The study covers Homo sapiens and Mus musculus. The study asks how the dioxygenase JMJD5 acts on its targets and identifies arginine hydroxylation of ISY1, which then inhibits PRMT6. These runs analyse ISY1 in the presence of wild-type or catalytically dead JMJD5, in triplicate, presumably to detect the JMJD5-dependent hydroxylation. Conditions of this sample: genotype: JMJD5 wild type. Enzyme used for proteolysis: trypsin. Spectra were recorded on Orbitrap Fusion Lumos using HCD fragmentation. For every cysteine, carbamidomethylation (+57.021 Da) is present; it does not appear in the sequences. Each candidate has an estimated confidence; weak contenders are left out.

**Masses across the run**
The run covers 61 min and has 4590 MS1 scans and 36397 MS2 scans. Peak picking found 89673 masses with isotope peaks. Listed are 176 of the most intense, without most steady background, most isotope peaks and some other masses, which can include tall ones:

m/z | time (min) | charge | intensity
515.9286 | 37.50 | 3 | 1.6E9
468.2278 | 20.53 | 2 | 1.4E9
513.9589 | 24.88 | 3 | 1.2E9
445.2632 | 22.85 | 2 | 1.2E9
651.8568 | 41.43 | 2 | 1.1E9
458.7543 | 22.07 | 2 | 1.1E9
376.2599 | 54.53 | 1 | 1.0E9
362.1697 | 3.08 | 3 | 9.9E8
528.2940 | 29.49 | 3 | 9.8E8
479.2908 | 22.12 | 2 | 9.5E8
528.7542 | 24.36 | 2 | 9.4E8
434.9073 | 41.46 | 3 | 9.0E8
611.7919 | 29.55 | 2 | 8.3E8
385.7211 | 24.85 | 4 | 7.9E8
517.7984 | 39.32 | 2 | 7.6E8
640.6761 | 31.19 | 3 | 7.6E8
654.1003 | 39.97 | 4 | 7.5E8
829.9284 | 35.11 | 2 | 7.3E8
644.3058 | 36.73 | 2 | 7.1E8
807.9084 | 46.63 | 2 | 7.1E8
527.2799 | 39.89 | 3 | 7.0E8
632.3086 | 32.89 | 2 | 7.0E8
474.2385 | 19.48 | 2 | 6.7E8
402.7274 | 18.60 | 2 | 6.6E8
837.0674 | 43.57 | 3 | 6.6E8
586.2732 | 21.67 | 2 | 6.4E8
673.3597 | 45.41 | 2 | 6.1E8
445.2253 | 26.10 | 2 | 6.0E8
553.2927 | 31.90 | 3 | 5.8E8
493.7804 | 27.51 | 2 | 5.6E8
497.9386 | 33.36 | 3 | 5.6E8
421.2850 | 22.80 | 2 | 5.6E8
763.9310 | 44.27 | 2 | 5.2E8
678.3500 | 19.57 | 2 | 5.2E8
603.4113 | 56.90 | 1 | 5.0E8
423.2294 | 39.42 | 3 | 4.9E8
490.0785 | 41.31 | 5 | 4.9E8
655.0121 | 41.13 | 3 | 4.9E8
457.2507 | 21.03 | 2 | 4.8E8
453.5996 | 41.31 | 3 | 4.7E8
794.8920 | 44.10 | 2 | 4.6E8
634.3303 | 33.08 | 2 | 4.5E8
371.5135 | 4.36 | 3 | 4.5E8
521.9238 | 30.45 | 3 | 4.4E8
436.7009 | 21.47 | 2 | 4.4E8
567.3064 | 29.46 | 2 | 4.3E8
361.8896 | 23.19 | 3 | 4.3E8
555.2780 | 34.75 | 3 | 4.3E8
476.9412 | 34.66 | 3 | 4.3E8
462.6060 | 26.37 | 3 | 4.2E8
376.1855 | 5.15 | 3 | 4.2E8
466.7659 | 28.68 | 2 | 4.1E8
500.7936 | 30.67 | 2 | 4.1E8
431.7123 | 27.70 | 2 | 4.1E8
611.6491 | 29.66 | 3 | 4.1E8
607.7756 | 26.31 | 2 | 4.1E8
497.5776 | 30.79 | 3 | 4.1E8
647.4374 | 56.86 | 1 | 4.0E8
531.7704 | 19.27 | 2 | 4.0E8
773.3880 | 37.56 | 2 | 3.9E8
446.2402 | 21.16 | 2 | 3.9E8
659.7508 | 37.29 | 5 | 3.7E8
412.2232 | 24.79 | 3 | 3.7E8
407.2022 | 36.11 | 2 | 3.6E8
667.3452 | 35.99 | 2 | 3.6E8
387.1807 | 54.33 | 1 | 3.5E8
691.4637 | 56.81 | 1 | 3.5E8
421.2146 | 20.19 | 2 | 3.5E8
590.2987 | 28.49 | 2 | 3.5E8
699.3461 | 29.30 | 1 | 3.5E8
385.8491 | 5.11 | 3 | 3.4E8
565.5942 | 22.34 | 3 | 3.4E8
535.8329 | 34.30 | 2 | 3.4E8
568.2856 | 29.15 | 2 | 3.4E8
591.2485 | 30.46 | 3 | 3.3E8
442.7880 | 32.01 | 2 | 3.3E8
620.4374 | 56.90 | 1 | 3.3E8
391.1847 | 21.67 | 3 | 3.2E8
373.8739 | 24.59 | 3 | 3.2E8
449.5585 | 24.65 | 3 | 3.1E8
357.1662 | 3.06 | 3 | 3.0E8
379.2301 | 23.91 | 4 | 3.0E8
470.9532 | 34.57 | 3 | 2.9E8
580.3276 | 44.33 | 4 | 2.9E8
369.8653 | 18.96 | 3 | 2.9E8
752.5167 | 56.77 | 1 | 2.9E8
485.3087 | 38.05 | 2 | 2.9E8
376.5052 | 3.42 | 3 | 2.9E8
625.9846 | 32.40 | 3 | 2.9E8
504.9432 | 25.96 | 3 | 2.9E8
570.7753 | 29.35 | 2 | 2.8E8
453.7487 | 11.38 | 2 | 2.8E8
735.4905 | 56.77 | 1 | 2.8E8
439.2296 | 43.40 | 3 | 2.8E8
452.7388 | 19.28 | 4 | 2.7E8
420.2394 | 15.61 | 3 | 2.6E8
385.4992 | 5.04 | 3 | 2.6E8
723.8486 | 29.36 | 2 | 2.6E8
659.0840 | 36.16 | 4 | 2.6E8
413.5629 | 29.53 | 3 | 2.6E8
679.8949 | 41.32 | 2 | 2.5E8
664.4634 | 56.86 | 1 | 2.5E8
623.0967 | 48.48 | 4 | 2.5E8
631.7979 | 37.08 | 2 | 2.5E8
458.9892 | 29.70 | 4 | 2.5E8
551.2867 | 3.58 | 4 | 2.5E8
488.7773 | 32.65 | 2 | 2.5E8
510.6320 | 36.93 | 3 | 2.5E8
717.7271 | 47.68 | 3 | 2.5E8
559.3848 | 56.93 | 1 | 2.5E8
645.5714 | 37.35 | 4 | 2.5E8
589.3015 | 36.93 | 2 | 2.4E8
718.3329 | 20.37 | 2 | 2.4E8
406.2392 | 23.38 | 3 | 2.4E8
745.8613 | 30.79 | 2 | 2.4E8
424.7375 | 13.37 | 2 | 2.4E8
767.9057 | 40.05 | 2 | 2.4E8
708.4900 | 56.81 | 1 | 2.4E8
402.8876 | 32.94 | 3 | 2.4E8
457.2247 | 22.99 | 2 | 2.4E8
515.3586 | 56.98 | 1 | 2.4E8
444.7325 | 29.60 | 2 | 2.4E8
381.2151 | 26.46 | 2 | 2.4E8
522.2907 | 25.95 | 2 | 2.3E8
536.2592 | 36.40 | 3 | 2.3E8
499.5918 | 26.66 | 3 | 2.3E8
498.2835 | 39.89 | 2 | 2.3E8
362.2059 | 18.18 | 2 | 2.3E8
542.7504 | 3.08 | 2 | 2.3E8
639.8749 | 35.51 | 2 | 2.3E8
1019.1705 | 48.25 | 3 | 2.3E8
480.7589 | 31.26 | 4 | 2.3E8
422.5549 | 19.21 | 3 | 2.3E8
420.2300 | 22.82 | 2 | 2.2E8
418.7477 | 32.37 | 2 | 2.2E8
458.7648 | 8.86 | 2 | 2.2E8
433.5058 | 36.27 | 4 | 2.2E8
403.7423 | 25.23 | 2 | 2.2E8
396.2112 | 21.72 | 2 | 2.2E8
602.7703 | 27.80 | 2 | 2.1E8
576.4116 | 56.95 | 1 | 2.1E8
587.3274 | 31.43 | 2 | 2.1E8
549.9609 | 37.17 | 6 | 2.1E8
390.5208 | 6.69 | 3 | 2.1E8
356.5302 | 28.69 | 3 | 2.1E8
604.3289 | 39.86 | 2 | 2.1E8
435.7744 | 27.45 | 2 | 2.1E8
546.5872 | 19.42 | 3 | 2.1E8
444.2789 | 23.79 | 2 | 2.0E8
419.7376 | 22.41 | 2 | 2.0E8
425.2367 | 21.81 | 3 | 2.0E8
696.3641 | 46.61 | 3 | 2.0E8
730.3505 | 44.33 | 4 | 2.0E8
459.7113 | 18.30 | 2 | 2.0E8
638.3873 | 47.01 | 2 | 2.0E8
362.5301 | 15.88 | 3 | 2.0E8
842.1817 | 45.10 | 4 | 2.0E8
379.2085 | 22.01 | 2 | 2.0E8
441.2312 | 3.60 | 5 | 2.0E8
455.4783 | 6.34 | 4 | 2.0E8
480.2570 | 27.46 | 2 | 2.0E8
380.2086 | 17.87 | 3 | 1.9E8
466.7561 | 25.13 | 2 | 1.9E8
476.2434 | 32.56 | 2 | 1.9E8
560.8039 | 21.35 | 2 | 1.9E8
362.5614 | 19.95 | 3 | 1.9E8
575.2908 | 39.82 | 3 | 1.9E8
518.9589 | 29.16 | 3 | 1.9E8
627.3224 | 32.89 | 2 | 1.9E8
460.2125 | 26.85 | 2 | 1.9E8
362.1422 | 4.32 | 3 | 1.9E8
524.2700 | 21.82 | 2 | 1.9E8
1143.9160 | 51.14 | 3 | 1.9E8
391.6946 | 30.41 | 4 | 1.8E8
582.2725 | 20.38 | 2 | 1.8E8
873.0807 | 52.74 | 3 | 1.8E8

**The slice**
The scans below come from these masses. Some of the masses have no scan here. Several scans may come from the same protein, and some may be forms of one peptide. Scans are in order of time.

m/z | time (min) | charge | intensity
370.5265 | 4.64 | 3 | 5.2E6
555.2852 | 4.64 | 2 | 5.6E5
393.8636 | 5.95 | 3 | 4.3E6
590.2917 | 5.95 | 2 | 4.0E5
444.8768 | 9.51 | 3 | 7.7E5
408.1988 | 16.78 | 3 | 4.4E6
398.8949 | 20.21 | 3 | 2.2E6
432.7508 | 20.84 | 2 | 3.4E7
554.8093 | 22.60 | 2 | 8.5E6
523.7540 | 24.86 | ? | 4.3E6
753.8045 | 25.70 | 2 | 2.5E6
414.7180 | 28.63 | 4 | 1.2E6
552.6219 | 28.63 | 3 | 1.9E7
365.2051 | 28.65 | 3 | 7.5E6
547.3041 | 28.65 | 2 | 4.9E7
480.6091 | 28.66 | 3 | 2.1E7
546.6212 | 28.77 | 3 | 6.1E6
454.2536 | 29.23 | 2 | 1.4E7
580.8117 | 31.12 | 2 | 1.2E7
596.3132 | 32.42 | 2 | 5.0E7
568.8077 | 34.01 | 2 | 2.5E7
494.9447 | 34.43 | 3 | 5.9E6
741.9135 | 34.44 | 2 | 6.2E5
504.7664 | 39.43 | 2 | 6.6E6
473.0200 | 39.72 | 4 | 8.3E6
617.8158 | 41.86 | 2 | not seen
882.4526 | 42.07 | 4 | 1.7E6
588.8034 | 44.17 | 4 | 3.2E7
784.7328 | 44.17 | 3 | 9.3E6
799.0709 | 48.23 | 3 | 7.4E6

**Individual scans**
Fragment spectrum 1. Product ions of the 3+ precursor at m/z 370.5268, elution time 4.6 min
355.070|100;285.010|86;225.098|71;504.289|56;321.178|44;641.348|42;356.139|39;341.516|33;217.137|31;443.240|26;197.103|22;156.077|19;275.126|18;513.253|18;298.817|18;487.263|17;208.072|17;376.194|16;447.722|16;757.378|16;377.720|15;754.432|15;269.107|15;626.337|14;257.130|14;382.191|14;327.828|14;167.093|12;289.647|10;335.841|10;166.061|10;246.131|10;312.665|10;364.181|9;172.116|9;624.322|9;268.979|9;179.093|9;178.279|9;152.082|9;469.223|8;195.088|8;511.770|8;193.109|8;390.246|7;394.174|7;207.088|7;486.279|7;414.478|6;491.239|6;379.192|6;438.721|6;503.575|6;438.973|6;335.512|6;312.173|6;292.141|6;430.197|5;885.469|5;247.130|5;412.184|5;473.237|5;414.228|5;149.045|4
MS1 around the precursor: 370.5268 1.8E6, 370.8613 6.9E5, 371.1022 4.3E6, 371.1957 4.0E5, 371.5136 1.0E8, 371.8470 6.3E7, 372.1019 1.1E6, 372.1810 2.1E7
Peak annotations:
ion	m/z
a2+	197.10
b2-H2O+	207.09
b2+	225.10
y5-H2O++	312.17
y5-NH3++	312.67
y5++	321.18
y8+++	341.52
b3+	356.14
y6++	377.72
int HMI	382.19
y3+	390.25
b7++	438.72
y7++	443.24
b4+	469.22
y4-H2O+	486.28
y4-NH3+	487.26
y4+	504.29
y8++	511.77
y5-NH3+	624.32
y5+	641.35
y6+	754.43
y7+	885.47
Leading candidate: SHMIHNRSK
Estimated confidence: 99%
From: 3-hydroxy-3-methylglutaryl-coenzyme A reductase (HMGCR, P04035)

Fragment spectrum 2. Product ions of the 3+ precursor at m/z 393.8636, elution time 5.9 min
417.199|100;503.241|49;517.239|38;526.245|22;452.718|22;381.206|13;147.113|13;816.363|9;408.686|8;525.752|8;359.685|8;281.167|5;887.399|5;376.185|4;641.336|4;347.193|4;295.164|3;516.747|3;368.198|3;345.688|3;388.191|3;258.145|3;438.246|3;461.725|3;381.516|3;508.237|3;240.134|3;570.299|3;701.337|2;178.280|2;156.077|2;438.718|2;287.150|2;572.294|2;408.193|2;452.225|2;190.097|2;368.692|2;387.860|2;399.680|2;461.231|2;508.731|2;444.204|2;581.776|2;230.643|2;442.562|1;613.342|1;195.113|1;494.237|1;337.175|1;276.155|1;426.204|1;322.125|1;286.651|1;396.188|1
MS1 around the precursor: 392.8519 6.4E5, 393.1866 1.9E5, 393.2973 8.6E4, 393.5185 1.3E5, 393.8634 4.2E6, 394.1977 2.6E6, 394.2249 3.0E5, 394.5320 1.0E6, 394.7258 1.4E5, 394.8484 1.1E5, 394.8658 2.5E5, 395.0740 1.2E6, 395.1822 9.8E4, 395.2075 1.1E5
Peak annotations:
ion	m/z
y1+	147.11
b3++	230.64
y2-H2O+	258.15
y2+	276.16
b4-NH3++	286.65
b2-NH3+	287.15
b4++	295.16
y3+	347.19
b5++	359.69
p-H2O+++	387.86
p-NH3+++	388.19
b6-H2O++	408.19
b6-NH3++	408.69
b6++	417.20
b7++	452.72
b8-H2O++	508.24
b8++	517.24
b4-NH3+	572.29
b5-NH3+	701.34
b6-NH3+	816.36
b7-NH3+	887.40
Leading candidate: FRREEDAEK
Estimated confidence: 99%
From: Splicing factor U2AF 35 kDa subunit (U2AF1, Q01081)

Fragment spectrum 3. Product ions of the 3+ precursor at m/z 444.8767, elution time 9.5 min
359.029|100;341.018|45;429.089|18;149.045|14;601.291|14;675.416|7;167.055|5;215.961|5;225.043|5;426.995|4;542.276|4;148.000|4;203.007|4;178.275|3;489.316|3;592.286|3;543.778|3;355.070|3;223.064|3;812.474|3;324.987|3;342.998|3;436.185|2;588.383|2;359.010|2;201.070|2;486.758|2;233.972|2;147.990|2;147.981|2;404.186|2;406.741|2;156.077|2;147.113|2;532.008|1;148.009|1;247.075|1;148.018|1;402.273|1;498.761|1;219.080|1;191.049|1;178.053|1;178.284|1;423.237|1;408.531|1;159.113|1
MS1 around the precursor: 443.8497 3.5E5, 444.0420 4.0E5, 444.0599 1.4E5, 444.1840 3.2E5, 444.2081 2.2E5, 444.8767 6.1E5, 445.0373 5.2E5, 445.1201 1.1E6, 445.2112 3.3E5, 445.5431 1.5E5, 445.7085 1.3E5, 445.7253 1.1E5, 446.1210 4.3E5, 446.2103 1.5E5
Peak annotations:
ion	m/z
y1+	147.11
a2+	219.08
b2+	247.08
y7++	406.74
y8++	486.76
y4+	489.32
y9++	543.78
y5+	588.38
y10-H2O++	592.29
y10++	601.29
y6+	675.42
y7+	812.47
Leading candidate: MDNCHSVSRVK
Estimated confidence: 90%
From: Histone-lysine N-methyltransferase 2A (KMT2A, Q03164)

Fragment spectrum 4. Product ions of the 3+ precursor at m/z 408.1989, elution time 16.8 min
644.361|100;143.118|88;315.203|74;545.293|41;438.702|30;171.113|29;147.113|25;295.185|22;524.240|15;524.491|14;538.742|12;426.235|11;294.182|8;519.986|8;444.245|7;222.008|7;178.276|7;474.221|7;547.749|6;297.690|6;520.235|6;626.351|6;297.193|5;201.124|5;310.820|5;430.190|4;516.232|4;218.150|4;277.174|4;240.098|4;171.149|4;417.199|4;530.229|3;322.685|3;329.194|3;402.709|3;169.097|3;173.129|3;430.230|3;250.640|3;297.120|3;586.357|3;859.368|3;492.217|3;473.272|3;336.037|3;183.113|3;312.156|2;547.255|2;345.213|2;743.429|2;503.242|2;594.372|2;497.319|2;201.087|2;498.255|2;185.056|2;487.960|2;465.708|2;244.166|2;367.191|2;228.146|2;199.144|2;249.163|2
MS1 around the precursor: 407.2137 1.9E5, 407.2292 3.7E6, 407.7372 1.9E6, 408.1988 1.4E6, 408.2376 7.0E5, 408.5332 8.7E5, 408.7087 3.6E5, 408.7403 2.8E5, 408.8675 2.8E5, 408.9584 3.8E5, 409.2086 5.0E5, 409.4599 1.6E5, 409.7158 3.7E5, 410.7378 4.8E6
Peak annotations: nothing assigned
Leading candidate: not identified

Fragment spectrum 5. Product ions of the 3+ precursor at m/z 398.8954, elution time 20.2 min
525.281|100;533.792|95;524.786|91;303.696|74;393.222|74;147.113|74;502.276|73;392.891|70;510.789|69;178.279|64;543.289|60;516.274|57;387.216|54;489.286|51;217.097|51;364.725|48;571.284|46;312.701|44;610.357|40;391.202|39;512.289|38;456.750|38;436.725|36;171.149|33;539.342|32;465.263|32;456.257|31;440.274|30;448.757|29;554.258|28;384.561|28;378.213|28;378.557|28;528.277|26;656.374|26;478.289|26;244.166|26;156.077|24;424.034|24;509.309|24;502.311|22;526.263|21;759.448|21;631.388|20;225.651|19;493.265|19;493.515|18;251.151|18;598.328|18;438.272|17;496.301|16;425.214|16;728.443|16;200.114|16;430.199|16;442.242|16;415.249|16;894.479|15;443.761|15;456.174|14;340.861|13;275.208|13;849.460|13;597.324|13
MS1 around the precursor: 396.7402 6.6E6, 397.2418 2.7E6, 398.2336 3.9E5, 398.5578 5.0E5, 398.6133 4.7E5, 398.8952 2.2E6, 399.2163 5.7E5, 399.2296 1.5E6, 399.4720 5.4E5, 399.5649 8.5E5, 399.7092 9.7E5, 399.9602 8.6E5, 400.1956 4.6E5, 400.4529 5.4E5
Peak annotations:
ion	m/z
y1+	147.11
b1+	200.11
y5++	312.70
b6-NH3++	391.20
p-H2O+++	392.89
p-NH3+++	393.22
b3-NH3+	425.21
b3+	442.24
b7++	456.26
int ARLH	478.29
y8-H2O++	489.29
b8-NH3++	516.27
b8++	524.79
a4+	543.29
b4-NH3+	554.26
b4+	571.28
b7-NH3+	894.48
Leading candidate: (carb)-RLEEARLHK
Estimated confidence: 80%
From: U4/U6 small nuclear ribonucleoprotein Prp4 (PRPF4, O43172), if the peptide is right

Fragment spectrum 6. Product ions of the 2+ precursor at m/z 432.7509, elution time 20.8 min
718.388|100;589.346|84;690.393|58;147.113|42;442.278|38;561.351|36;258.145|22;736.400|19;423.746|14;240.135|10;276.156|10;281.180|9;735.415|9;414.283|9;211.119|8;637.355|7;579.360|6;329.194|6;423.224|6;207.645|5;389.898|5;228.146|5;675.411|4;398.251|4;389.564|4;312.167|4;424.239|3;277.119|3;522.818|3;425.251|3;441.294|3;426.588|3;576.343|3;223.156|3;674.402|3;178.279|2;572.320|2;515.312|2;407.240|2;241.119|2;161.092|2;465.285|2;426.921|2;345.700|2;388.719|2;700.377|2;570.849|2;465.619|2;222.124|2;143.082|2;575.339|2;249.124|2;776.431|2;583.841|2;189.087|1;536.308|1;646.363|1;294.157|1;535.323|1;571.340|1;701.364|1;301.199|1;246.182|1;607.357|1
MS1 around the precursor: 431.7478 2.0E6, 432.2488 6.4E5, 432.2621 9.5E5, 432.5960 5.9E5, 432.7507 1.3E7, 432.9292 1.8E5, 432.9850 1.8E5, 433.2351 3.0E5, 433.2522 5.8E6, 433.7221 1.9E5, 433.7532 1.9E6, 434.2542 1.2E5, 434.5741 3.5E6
Peak annotations:
ion	m/z
y1+	147.11
b2-NH3+	211.12
b2+	228.15
int FE-CO	249.12
y2-H2O+	258.15
y2+	276.16
int FE	277.12
a3+	301.20
b3-NH3+	312.17
b3+	329.19
y6-NH3++	388.72
a4+	414.28
y3+	423.22
p-H2O++	423.75
p-NH3++	424.24
b4-NH3+	425.25
b4+	442.28
y4+	536.31
a5+	561.35
b5-H2O+	571.34
b5-NH3+	572.32
b5+	589.35
y5+	637.36
a6+	690.39
b6-H2O+	700.38
b6-NH3+	701.36
b6+	718.39
y6-NH3+	776.43
Leading candidate: ARTLFEK
Estimated confidence: 99%
From: Acylglycerol kinase, mitochondrial (AGK, Q53H12)

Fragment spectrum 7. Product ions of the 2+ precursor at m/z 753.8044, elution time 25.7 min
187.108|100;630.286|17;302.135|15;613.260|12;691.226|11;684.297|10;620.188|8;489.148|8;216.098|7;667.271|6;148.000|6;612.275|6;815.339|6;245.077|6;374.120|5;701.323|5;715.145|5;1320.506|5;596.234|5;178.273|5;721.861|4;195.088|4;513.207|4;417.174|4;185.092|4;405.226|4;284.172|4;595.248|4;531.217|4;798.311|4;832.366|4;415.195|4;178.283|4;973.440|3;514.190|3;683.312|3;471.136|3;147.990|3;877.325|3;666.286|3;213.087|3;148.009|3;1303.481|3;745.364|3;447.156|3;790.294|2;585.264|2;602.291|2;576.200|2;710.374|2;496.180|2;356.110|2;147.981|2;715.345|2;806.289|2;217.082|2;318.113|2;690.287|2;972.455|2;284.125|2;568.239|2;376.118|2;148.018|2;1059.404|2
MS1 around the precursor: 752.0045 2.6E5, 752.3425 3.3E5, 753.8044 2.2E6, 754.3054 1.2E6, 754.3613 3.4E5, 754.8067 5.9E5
Peak annotations:
ion	m/z
int DP-CO	185.09
y2+	187.11
int DP	213.09
b2+	216.10
int DE-CO	217.08
int DE	245.08
y3-H2O+	284.13
y3+	302.14
int AMD	318.11
int DEE-H2O	356.11
int DEE	374.12
int MDE	376.12
int NSNV	415.20
b4+	417.17
int AMDE	447.16
int DEED	489.15
b5-H2O+	513.21
b5-NH3+	514.19
b5+	531.22
a6+	602.29
b6-H2O+	612.28
b6-NH3+	613.26
b6+	630.29
b7-H2O+	683.31
b7-NH3+	684.30
b7+	701.32
y7+	806.29
b8-NH3+	815.34
b8+	832.37
y8+	877.33
b10-NH3+	1059.40
b12-NH3+	1303.48
b12+	1320.51
Leading candidate: NTNSNVAMDEEDPA
Estimated confidence: 99%
From: DNA-directed RNA polymerase III subunit RPC9 (CRCP, O75575)

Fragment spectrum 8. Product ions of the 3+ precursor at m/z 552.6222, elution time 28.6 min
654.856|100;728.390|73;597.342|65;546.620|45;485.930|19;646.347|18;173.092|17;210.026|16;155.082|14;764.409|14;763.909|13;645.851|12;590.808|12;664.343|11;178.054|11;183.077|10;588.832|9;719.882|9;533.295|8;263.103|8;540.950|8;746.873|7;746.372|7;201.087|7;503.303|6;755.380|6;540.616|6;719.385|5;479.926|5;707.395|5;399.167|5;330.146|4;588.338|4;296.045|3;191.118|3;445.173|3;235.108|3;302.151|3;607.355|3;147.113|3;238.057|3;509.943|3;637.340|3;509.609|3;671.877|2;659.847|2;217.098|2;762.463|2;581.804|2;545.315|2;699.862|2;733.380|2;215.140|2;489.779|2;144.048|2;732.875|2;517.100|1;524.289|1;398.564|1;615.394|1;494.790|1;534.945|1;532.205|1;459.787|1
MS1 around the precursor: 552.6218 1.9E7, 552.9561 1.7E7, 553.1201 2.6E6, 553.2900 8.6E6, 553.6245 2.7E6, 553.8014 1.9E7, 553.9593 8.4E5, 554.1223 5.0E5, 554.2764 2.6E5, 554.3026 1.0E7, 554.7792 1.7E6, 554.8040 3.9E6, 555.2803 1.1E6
Peak annotations:
ion	m/z
y1+	147.11
a2+	173.09
b2-H2O+	183.08
b2+	201.09
int FD-CO	235.11
int FD	263.10
b3-H2O+	330.15
b4-H2O+	445.17
y7++	459.79
y12+++	485.93
y8-NH3++	494.79
y8++	503.30
y13+++	509.61
y13+++ isotope	509.94
b5-H2O+	532.21
y9-NH3++	545.32
p-H2O+++	546.62
y10-H2O++	588.34
y10-NH3++	588.83
y10++	597.34
y5+	615.39
y11-H2O++	645.85
y11-NH3++	646.35
y11++	654.86
y12-H2O++	719.39
y12-NH3++	719.88
y12++	728.39
b13-H2O++	746.37
b13-H2O++ isotope	746.87
b13++	755.38
y6+	762.46
y13++	763.91
y13++ isotope	764.41
Leading candidate: EAFDSTSRFARLQK
Estimated confidence: 99%
From: 3-hydroxy-3-methylglutaryl-coenzyme A reductase (HMGCR, P04035)

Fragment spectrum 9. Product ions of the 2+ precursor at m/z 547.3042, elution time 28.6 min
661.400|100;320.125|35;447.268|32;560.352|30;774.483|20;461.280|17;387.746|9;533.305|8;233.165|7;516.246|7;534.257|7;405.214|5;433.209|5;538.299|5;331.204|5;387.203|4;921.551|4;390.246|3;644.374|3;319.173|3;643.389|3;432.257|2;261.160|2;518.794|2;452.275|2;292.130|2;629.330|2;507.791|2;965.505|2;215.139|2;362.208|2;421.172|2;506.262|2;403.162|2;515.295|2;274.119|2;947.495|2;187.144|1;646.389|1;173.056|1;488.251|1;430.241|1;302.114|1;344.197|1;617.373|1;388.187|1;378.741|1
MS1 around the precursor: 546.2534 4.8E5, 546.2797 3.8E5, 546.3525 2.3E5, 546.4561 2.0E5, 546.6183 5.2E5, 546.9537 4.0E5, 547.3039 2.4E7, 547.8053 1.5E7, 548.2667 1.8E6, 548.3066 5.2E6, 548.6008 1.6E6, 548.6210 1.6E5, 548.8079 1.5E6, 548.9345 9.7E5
Peak annotations:
ion	m/z
b2+	173.06
int IT-CO	187.14
int IT	215.14
int FI-CO	233.17
int FI	261.16
a3+	292.13
b3-H2O+	302.11
b3+	320.13
y6++	331.20
int FIT-H2O	344.20
int FIT	362.21
y7-H2O++	378.74
y7++	387.75
y3+	390.25
a4+	405.21
y4-NH3+	430.24
b4+	433.21
y4+	447.27
y8-H2O++	452.28
y8++	461.28
a5+	506.26
b5-H2O+	516.25
y9++	518.79
b5+	534.26
p-H2O++	538.30
y5+	560.35
b6-H2O+	629.33
y6-H2O+	643.39
y6-NH3+	644.37
y6+	661.40
y7+	774.48
y8+	921.55
b9+	947.50
Leading candidate: GDFITIGSRK
Estimated confidence: 99%
From: Acylglycerol kinase, mitochondrial (AGK, Q53H12)

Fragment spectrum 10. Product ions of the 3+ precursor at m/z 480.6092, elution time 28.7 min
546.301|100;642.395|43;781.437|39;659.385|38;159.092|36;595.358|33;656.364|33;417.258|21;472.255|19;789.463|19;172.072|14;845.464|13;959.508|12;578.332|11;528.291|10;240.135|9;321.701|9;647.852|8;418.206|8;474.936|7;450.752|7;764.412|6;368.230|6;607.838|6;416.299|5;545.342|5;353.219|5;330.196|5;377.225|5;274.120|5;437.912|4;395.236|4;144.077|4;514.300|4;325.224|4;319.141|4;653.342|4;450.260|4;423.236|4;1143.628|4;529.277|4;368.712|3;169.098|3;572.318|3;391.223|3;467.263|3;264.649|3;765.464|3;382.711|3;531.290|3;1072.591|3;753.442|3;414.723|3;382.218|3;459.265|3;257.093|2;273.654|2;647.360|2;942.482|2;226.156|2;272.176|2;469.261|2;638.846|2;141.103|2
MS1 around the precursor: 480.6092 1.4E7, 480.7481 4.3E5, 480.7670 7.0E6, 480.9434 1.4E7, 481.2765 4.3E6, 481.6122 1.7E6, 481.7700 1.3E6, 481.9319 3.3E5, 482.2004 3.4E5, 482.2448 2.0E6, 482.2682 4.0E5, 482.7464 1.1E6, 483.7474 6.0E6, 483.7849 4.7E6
Peak annotations:
ion	m/z
int PA-CO	141.10
W immonium	159.09
int PA	169.10
b2+	226.16
int PAA	240.14
y5-H2O++	264.65
y5++	273.65
y6++	330.20
int PAAI	353.22
b4+	368.23
b7-H2O++	382.22
b7-NH3++	382.71
b7++	391.22
y7-NH3++	414.72
y4+	417.26
y7++	423.24
y12+++	437.91
int PAAIN	467.26
p-NH3+++	474.94
y5-H2O+	528.29
y5-NH3+	529.28
y5+	546.30
y10++	572.32
b6-NH3+	578.33
b6+	595.36
y11++	607.84
b12-NH3++	638.85
b12++	647.36
y12-NH3++	647.85
int PAAINW	653.34
y12++	656.36
y6+	659.39
a7+	753.44
b7-NH3+	764.41
b7+	781.44
y7+	845.46
y8-NH3+	942.48
y8+	959.51
y9+	1072.59
y10+	1143.63
Leading candidate: KPAAINWIEGRGK
Estimated confidence: 99%
From: 3-hydroxy-3-methylglutaryl-coenzyme A reductase (HMGCR, P04035)

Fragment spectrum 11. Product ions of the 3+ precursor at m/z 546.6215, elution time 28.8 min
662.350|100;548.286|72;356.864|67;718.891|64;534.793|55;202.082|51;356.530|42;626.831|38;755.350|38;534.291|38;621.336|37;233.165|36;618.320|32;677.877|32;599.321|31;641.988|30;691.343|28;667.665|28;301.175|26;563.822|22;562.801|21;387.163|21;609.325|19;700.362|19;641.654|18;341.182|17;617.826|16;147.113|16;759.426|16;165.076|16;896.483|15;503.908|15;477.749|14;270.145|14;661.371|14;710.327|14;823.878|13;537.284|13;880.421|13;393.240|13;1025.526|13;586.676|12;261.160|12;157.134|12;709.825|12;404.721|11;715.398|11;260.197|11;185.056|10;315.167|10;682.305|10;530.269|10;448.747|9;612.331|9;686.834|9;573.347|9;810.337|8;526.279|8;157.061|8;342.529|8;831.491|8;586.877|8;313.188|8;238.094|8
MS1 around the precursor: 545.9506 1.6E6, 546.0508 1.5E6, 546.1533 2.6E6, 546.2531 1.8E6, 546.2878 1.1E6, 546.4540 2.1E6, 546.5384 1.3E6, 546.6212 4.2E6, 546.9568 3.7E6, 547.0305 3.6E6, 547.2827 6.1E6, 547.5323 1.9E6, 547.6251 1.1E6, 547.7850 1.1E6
Peak annotations:
ion	m/z
y1+	147.11
b2-NH3+	185.06
b2+	202.08
int LAQ	313.19
b3+	315.17
y7++	448.75
y9++	562.80
y5+	573.35
y10-H2O++	617.83
y10-NH3++	618.32
y10++	626.83
y11++	662.35
y12++	718.89
y6+	759.43
y7+	896.48
y8+	1025.53
Leading candidate: SNLAQVEHWARAQK
Estimated confidence: 99%
From: Pleckstrin homology domain-containing family A member 7 (PLEKHA7, Q6IQ23)

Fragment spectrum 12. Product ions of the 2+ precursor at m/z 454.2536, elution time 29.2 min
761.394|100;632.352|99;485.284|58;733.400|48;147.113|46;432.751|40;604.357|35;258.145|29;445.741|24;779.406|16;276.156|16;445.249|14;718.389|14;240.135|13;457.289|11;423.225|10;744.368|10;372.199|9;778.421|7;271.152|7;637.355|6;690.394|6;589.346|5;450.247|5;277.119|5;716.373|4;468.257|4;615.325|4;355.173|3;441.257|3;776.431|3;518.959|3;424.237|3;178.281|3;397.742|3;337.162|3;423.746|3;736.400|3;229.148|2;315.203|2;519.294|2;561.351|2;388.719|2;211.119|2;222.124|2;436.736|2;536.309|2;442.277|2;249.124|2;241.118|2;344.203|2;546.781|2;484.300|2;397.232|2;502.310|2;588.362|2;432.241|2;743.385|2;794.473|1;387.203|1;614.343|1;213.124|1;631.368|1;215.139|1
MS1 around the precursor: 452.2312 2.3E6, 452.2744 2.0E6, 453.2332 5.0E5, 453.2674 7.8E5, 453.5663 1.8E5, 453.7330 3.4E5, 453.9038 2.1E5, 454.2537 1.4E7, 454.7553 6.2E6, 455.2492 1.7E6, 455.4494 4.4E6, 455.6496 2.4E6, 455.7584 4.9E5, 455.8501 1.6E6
Relative to scan 6, this peptide measures about 43.01 Da heavier. Shared peaks include that scan's y1+, y2+, y3+, y4+ and y5+. Moved by the same mass: scan 6's b2+ to 271.15, b3+ to 372.20, b4+ to 485.28, b5+ to 632.35, b6+ to 761.39.
Peak annotations:
ion	m/z
y1+	147.11
int TL	215.14
int FE-CO	249.12
y2-H2O+	258.15
b2+	271.15
y2+	276.16
int FE	277.12
a3+	344.20
b3-NH3+	355.17
b3+	372.20
y6-NH3++	388.72
y6++	397.23
y3+	423.23
p-H2O++	445.25
p-NH3++	445.74
a4+	457.29
b4-NH3+	468.26
b4+	485.28
y4+	536.31
a5+	604.36
b5-H2O+	614.34
b5-NH3+	615.33
b5+	632.35
y5+	637.36
a6+	733.40
b6-H2O+	743.39
b6-NH3+	744.37
b6+	761.39
y6-NH3+	776.43
Leading candidate: (carb)-ARTLFEK
Estimated confidence: 90%
From: Acylglycerol kinase, mitochondrial (AGK, Q53H12)

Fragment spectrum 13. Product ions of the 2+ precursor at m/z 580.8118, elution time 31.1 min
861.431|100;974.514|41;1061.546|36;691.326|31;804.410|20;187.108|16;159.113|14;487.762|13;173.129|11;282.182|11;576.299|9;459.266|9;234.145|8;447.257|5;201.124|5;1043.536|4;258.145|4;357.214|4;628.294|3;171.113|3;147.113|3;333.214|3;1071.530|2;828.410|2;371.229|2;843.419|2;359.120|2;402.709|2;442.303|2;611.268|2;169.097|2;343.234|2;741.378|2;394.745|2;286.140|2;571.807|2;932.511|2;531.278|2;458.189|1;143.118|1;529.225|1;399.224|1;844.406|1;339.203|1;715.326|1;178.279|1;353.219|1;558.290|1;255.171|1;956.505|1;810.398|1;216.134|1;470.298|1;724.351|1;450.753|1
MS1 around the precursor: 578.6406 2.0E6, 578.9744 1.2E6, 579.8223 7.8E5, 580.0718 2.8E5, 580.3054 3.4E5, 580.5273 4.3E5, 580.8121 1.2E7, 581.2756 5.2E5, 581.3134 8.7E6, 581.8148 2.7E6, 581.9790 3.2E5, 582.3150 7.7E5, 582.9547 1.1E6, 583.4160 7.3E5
Peak annotations:
ion	m/z
int LG-CO	143.12
y1+	147.11
a2+	159.11
b2-H2O+	169.10
int LG	171.11
int SL-CO	173.13
b2+	187.11
int SL	201.12
y2-H2O+	216.13
y2+	234.15
int SLG	258.15
b3-H2O+	282.18
int GLD	286.14
y3+	333.21
b4-H2O+	339.20
b4+	357.21
int DEN	359.12
int SLGL	371.23
int LGLD	399.22
y7++	402.71
a5+	442.30
y4+	447.26
int DENV	458.19
b5+	470.30
y9++	487.76
y10++	531.28
y5-H2O+	558.29
p-H2O++	571.81
y5+	576.30
y6+	691.33
y7+	804.41
b8-H2O+	810.40
b8+	828.41
y8-H2O+	843.42
y8-NH3+	844.41
y8+	861.43
y9-H2O+	956.51
y9+	974.51
y10-H2O+	1043.54
y10+	1061.55
Leading candidate: VSLGLDENVSK
Estimated confidence: 99%
From: 3-hydroxy-3-methylglutaryl-coenzyme A reductase (HMGCR, P04035)

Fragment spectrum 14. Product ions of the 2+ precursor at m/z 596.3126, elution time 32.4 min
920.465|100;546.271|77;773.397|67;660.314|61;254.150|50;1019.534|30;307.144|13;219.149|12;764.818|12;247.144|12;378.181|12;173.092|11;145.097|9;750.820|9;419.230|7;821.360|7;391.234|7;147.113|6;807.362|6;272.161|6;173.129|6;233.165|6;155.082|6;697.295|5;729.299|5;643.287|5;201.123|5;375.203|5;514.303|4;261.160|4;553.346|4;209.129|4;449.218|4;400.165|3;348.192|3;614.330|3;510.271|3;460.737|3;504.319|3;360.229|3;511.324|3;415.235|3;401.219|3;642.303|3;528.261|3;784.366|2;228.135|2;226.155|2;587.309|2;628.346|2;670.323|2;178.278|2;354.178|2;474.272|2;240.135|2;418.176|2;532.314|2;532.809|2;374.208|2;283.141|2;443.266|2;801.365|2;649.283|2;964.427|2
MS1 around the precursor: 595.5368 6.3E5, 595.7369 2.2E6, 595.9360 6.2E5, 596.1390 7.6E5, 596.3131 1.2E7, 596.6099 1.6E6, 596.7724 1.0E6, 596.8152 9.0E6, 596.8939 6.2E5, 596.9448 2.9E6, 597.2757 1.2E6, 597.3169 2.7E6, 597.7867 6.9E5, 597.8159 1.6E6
Peak annotations:
ion	m/z
a2+	145.10
y1+	147.11
b2-H2O+	155.08
b2+	173.09
int TV-CO	173.13
int TV	201.12
int VF-CO	219.15
int LN	228.14
int FL-CO	233.17
int PAA	240.14
int VF	247.14
b3-H2O+	254.15
int FL	261.16
b3+	272.16
int NPA	283.14
y2+	307.14
int TVF	348.19
int NPAA	354.18
int VFL	360.23
int FLN	375.20
y3+	378.18
a4+	391.23
int PAAC	400.17
b4-H2O+	401.22
b4+	419.23
y4+	449.22
y8++	460.74
int VFLN	474.27
a5+	504.32
y9++	510.27
b5-H2O+	514.30
b5+	532.31
y5+	546.27
p-H2O++	587.31
b6-H2O+	628.35
y6-NH3+	643.29
y6+	660.31
y7+	773.40
y8+	920.47
y9+	1019.53
Leading candidate: ATVFLNPAACK
Estimated confidence: 99%
From: Acylglycerol kinase, mitochondrial (AGK, Q53H12)

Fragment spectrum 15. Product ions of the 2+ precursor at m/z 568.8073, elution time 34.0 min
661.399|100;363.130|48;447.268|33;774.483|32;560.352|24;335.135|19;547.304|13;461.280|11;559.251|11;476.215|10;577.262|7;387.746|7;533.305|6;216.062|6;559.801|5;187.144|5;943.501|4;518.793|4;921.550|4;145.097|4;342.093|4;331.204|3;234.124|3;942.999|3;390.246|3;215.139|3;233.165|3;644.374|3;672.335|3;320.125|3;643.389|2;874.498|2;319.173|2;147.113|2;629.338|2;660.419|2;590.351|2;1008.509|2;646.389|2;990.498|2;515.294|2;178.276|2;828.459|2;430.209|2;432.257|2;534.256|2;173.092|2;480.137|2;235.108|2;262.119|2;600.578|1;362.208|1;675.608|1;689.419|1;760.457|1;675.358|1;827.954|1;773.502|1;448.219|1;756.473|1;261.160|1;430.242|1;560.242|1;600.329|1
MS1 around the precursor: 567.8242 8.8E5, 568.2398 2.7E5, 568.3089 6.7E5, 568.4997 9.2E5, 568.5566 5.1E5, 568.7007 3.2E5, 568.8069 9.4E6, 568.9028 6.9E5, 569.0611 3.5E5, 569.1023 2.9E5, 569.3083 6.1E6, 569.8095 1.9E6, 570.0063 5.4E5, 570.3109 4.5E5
Relative to scan 9, the neutral mass is about 43.01 Da heavier. Shared peaks include that scan's y5+, y6+, y6++, y7+, y7++, y8+, y8++ and y9++. Moved by the same mass: that scan's b2+ to 216.06, b3+ to 363.13, b4+ to 476.22, b5+ to 577.26, b9+ to 990.50.
Peak annotations:
ion	m/z
y1+	147.11
int IT-CO	187.14
int IT	215.14
b2+	216.06
int FI-CO	233.17
int FI	261.16
y6++	331.20
a3+	335.14
int FIT	362.21
b3+	363.13
y7++	387.75
y3+	390.25
y4-NH3+	430.24
y4+	447.27
a4+	448.22
y8++	461.28
b4+	476.22
y9++	518.79
b5-H2O+	559.25
p-H2O++	559.80
y5+	560.35
b5+	577.26
y6-H2O+	643.39
y6-NH3+	644.37
y6+	661.40
b6-H2O+	672.34
y7-H2O+	756.47
y7+	774.48
y8+	921.55
b9+	990.50
Leading candidate: (carb)-GDFITIGSRK
Estimated confidence: 90%
From: Acylglycerol kinase, mitochondrial (AGK, Q53H12)

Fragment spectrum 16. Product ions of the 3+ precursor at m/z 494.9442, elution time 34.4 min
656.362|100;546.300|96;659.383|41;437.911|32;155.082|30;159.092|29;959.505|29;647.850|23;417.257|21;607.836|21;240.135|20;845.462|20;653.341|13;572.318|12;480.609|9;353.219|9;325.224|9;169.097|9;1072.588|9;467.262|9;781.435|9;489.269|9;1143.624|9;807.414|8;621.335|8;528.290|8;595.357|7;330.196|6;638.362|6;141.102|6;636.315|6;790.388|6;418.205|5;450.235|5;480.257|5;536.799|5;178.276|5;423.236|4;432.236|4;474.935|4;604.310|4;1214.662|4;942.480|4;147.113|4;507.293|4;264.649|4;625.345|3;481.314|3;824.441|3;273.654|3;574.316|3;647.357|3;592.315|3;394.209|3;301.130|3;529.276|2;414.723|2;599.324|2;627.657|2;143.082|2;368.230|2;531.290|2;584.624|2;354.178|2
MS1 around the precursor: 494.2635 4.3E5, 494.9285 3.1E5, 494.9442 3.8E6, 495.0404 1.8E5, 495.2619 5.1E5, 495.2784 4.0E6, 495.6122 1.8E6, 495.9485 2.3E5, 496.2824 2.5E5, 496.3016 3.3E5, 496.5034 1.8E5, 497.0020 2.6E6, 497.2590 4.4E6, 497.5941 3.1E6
Compared with scan 10, this peptide measures about 43.01 Da heavier. Recurring here: scan 10's y7++, y8+, y9+, y10+, y10++, y11++, y12++ and y12+++. Shifted by that mass: scan 10's b6+ to 638.36, b7+ to 824.44.
Peak annotations:
ion	m/z
int PA-CO	141.10
int AA	143.08
y1+	147.11
W immonium	159.09
int PA	169.10
int PAA	240.14
y5-H2O++	264.65
y5++	273.65
int NW	301.13
y6++	330.20
int PAAI	353.22
b4-NH3+	394.21
y7-NH3++	414.72
y4+	417.26
y7++	423.24
y12+++	437.91
int PAAIN	467.26
y8++	480.26
p-NH3+++	489.27
b5-NH3+	507.29
y5-H2O+	528.29
y5-NH3+	529.28
y9++	536.80
y5+	546.30
y10++	572.32
y11-NH3++	599.32
y11++	607.84
b6-NH3+	621.34
b6+	638.36
y12-H2O++	647.36
y12-NH3++	647.85
int PAAINW	653.34
y12++	656.36
y6+	659.38
b7-NH3+	807.41
b7+	824.44
y7+	845.46
y8-NH3+	942.48
y8+	959.51
y9+	1072.59
y10+	1143.62
y11+	1214.66
Leading candidate: (carb)-KPAAINWIEGRGK
Estimated confidence: 90%
From: 3-hydroxy-3-methylglutaryl-coenzyme A reductase (HMGCR, P04035)

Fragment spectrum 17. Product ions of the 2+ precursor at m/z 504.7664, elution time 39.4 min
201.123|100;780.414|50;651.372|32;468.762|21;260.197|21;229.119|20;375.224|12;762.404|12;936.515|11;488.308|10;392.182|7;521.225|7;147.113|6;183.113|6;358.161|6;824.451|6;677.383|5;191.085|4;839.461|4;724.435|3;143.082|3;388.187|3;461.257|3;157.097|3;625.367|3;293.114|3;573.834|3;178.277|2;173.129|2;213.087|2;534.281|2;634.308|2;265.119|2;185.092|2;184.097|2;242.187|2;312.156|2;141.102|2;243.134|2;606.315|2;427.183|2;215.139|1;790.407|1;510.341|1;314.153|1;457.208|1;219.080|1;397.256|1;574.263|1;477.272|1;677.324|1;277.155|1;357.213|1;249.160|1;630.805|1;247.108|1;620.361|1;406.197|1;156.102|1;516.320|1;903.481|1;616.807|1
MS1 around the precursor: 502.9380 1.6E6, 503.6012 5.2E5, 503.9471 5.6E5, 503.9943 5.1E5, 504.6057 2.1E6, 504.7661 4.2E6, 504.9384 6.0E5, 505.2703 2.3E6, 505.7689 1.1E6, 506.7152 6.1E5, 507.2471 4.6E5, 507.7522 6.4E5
Peak annotations:
ion	m/z
y1+	147.11
a2+	201.12
int LE-CO	215.14
b2+	229.12
y2-H2O+	242.19
int LE	243.13
int YL-CO	249.16
y2+	260.20
int EY-CO	265.12
int YL	277.16
int EY	293.11
y3-H2O+	357.21
b3+	358.16
y3+	375.22
int LEY-H2O	388.19
int YLD	392.18
int LEY	406.20
y4+	488.31
b4+	521.23
a5+	606.32
b5+	634.31
y5+	651.37
y6-H2O+	762.40
y6+	780.41
Leading candidate: DLEYLDLK
Estimated confidence: 99%
From: Pleckstrin homology domain-containing family A member 7 (PLEKHA7, Q6IQ23)

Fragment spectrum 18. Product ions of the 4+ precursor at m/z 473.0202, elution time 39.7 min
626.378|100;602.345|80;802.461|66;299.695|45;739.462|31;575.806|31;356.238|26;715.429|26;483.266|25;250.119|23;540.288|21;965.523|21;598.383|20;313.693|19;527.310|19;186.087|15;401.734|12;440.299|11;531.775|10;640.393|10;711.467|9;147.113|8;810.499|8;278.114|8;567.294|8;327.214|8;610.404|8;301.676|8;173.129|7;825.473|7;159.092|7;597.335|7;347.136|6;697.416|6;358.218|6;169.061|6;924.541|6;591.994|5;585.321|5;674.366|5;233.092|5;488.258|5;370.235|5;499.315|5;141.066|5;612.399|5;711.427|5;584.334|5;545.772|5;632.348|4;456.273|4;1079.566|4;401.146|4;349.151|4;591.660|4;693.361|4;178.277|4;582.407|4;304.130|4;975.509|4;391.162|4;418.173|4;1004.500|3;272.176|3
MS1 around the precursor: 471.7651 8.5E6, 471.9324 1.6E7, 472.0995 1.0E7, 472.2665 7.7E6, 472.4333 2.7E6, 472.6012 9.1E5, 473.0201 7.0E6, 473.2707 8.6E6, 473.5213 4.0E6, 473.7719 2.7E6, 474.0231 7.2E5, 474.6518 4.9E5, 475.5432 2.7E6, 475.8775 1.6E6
Peak annotations:
ion	m/z
y1+	147.11
W immonium	159.09
int AN	186.09
int NY-CO	250.12
int NY	278.11
y5++	301.68
b5++	313.69
b3+	327.21
int ANY	349.15
y6++	358.22
b6++	370.24
y7++	401.73
b4+	440.30
int RLW	456.27
y8++	483.27
int ARLW	527.31
y9-NH3++	531.78
y9++	540.29
y10-NH3++	567.29
y10++	575.81
y5-NH3+	585.32
y15+++	597.34
a5+	598.38
y5+	602.35
b5+	626.38
y11++	632.35
a6+	711.47
y6+	715.43
b6+	739.46
y7+	802.46
b7+	810.50
b8+	924.54
y8+	965.52
y9+	1079.57
Leading candidate: VARLWIANYSLPRAMK
Estimated confidence: 99%
From: U4/U6 small nuclear ribonucleoprotein Prp4 (PRPF4, O43172)

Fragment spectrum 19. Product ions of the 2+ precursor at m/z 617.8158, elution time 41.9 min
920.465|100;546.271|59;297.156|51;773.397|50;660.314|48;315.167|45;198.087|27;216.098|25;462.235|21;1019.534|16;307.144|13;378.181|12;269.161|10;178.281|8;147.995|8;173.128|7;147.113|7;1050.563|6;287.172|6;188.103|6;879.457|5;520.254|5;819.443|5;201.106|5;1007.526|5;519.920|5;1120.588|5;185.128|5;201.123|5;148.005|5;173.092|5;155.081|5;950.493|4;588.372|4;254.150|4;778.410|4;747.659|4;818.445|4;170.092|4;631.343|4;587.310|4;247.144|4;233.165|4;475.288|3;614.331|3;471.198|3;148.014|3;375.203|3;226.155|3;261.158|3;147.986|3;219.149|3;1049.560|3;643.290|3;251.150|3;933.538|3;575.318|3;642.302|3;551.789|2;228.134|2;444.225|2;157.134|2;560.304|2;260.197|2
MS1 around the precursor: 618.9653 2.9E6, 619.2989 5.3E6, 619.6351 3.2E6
Compared with scan 14, the neutral mass is about 43.01 Da heavier. Recurring here: scan 14's y1+, y2+, y3+, y5+, y6+, y7+, y8+ and y9+. Shifted by that mass: scan 14's b2+ to 216.10, b3+ to 315.17, b4+ to 462.24, b5+ to 575.32.
Peak annotations:
ion	m/z
y1+	147.11
int TV-CO	173.13
a2+	188.10
b2-H2O+	198.09
int TV	201.12
b2+	216.10
int VF-CO	219.15
int LN	228.13
int FL-CO	233.17
int VF	247.14
int FL	261.16
a3+	287.17
b3-H2O+	297.16
y2+	307.14
b3+	315.17
int FLN	375.20
y3+	378.18
b4-H2O+	444.23
b4+	462.24
y5+	546.27
y10-H2O++	551.79
b5+	575.32
y6-NH3+	643.29
y6+	660.31
y7+	773.40
y8+	920.47
y9+	1019.53
y10+	1120.59
Leading candidate: (carb)-ATVFLNPAACK
Estimated confidence: 85%
From: Acylglycerol kinase, mitochondrial (AGK, Q53H12)

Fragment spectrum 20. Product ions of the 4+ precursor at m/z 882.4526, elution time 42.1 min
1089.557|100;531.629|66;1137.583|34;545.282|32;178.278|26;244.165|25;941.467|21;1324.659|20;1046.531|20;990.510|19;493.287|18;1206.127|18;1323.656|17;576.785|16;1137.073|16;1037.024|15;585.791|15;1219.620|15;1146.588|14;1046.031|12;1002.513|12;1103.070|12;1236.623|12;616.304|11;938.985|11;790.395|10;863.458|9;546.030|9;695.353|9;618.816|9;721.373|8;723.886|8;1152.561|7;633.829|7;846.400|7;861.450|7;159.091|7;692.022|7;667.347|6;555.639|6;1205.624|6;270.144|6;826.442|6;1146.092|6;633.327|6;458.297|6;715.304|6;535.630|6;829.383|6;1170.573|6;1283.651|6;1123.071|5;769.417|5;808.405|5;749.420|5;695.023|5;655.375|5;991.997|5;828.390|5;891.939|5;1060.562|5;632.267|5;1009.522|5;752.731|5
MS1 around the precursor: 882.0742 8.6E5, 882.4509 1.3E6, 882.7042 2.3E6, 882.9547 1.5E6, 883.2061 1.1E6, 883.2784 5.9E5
Peak annotations:
ion	m/z
y2+	244.17
y4+	458.30
y9++	545.28
b11-H2O++	576.79
b11++	585.79
b6+	616.30
y10++	618.82
int PENYQ	632.27
b12-H2O++	633.33
b12-H2O++ isotope	633.83
b7-H2O+	695.35
y6+	749.42
b8+	826.44
b16++	861.45
y7+	863.46
b9+	941.47
b19++	1002.51
b20-H2O++	1037.02
b20++	1046.03
b20++ isotope	1046.53
y9+	1089.56
b22-NH3++	1137.58
b22++	1146.09
b22++ isotope	1146.59
b11-H2O+	1152.56
b11+	1170.57
b23++	1219.62
y10+	1236.62
b12+	1283.65
y11+	1323.66
y11+ isotope	1324.66
Leading candidate: GDSRSLPLDQTLPRQGPGQSLSFPENYQTLPK
Estimated confidence: 99%
From: Pleckstrin homology domain-containing family A member 7 (PLEKHA7, Q6IQ23)

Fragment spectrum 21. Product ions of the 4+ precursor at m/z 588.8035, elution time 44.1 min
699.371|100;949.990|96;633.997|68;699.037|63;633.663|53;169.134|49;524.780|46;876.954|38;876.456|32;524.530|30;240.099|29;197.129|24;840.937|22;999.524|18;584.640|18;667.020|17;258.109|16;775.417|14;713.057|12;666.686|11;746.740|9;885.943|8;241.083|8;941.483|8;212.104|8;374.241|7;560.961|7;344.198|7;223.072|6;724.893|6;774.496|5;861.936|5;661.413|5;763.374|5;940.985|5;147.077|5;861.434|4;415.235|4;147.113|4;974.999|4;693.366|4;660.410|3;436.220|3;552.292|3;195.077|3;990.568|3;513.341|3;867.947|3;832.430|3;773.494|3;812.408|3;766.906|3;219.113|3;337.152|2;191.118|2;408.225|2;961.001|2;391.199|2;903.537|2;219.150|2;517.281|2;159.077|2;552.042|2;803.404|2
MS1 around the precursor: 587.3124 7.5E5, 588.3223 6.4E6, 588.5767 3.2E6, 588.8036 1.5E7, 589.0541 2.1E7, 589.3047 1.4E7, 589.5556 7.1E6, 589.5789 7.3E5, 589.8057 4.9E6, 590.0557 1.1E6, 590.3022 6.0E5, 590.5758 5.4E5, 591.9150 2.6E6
Peak annotations:
ion	m/z
y1+	147.11
int TG	159.08
int PV-CO	169.13
int FA-CO	191.12
int PV	197.13
int FA	219.11
b2-H2O+	240.10
b2-NH3+	241.08
b2+	258.11
b3-H2O+	337.15
int PVF	344.20
y4+	374.24
int PVFA	415.24
b4-H2O+	436.22
y14+++	517.28
y19++++	524.53
y19++++ isotope	524.78
y15+++	560.96
y16+++	584.64
y17+++	633.66
y17+++ isotope	634.00
y18+++	666.69
y18+++ isotope	667.02
y19+++	699.04
y19+++ isotope	699.37
y13++	724.89
y14-NH3++	766.91
y14++	775.42
y15-NH3++	832.43
y15++	840.94
y16-NH3++	867.95
y16++	876.46
y16++ isotope	876.95
y17-H2O++	940.99
y17-NH3++	941.48
y17++	949.99
y18++	999.52
Leading candidate: EQPVFAMTGLRWGSFRDAGVK
Estimated confidence: 90%
From: Acylglycerol kinase, mitochondrial (AGK, Q53H12)

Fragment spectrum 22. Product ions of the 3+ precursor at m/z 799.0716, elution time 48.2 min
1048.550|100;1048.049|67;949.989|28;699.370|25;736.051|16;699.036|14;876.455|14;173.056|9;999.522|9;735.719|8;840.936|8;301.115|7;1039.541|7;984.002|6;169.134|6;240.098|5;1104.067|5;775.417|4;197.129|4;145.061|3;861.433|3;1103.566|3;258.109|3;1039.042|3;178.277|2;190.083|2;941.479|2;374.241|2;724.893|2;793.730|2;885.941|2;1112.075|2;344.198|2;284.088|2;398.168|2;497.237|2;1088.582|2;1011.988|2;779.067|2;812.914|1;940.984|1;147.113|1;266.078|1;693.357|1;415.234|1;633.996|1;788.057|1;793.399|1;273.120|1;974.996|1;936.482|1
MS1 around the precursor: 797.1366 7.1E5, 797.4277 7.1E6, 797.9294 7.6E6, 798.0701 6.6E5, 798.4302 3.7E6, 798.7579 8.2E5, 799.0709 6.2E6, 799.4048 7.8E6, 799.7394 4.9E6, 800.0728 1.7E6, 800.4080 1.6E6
Relative to scan 21, this peptide measures about 43.01 Da heavier. Recurring here: that scan's y4+, y13++, y14++, y15++, y16++, y17++, y18++ and y19+++. Shifted by that mass: scan 21's b2+ to 301.12.
Peak annotations:
ion	m/z
a1+	145.06
y1+	147.11
int PV-CO	169.13
b1+	173.06
int PV	197.13
a2+	273.12
b2-NH3+	284.09
b2+	301.12
int PVF	344.20
y4+	374.24
b3+	398.17
int PVFA	415.23
b4+	497.24
y19+++	699.04
y19+++ isotope	699.37
y13++	724.89
y14++	775.42
p-NH3+++	793.40
p-NH3+++ isotope	793.73
y15++	840.94
y16++	876.46
y9+	936.48
y17-H2O++	940.98
y17-NH3++	941.48
y17++	949.99
y18++	999.52
y19-H2O++	1039.04
y19-NH3++	1039.54
y19++	1048.05
y19++ isotope	1048.55
y20-NH3++	1103.57
y20-NH3++ isotope	1104.07
y20++	1112.08
Leading candidate: (carb)-EQPVFAMTGLRWGSFRDAGVK
Estimated confidence: 90%
From: Acylglycerol kinase, mitochondrial (AGK, Q53H12)

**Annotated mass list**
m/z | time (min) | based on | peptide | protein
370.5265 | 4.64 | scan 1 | SHMIHNRSK | HMGCR
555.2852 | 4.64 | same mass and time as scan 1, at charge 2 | SHMIHNRSK | HMGCR
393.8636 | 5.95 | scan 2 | FRREEDAEK | U2AF1
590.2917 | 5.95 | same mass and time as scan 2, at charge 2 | FRREEDAEK | U2AF1
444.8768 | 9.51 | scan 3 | MDNCHSVSRVK | KMT2A
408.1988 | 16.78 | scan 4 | unknown | -
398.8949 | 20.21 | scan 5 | (carb)-RLEEARLHK (uncertain) | PRPF4, if the peptide is right
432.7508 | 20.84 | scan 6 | ARTLFEK | AGK
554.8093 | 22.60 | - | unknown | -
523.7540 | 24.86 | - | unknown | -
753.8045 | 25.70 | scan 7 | NTNSNVAMDEEDPA | CRCP
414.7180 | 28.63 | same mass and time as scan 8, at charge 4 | EAFDSTSRFARLQK | HMGCR
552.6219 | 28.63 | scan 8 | EAFDSTSRFARLQK | HMGCR
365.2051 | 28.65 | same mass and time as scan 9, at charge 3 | GDFITIGSRK | AGK
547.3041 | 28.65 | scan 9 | GDFITIGSRK | AGK
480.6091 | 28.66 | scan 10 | KPAAINWIEGRGK | HMGCR
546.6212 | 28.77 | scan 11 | SNLAQVEHWARAQK | PLEKHA7
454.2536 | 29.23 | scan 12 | (carb)-ARTLFEK | AGK
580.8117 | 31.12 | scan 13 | VSLGLDENVSK | HMGCR
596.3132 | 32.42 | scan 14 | ATVFLNPAACK | AGK
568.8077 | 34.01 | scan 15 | (carb)-GDFITIGSRK | AGK
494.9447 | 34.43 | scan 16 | (carb)-KPAAINWIEGRGK | HMGCR
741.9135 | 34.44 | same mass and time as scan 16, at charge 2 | (carb)-KPAAINWIEGRGK | HMGCR
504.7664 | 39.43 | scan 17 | DLEYLDLK | PLEKHA7
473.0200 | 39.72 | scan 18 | VARLWIANYSLPRAMK | PRPF4
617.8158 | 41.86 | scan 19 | (carb)-ATVFLNPAACK | AGK
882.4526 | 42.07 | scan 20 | GDSRSLPLDQTLPRQGPGQSLSFPENYQTLPK | PLEKHA7
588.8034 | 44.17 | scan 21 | EQPVFAMTGLRWGSFRDAGVK | AGK
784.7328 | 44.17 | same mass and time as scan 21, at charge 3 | EQPVFAMTGLRWGSFRDAGVK | AGK
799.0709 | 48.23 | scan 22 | (carb)-EQPVFAMTGLRWGSFRDAGVK | AGK

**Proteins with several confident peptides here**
- Scans 1, 8, 10, 13 and 16: 4 peptides of 3-hydroxy-3-methylglutaryl-coenzyme A reductase (HMGCR, P04035). These scans cover residues 289-299, 620-633, 692-704 and 865-873 of its 888 residues.
- Scans 6, 9, 12, 14, 15, 19, 21 and 22: 4 peptides of Acylglycerol kinase, mitochondrial (AGK, Q53H12). These scans cover residues 63-73, 76-82, 200-220 and 343-352 of its 422 residues.
- Scans 11, 17 and 20: 3 peptides of Pleckstrin homology domain-containing family A member 7 (PLEKHA7, Q6IQ23). These scans cover residues 430-475 and 662-669 of its 1121 residues.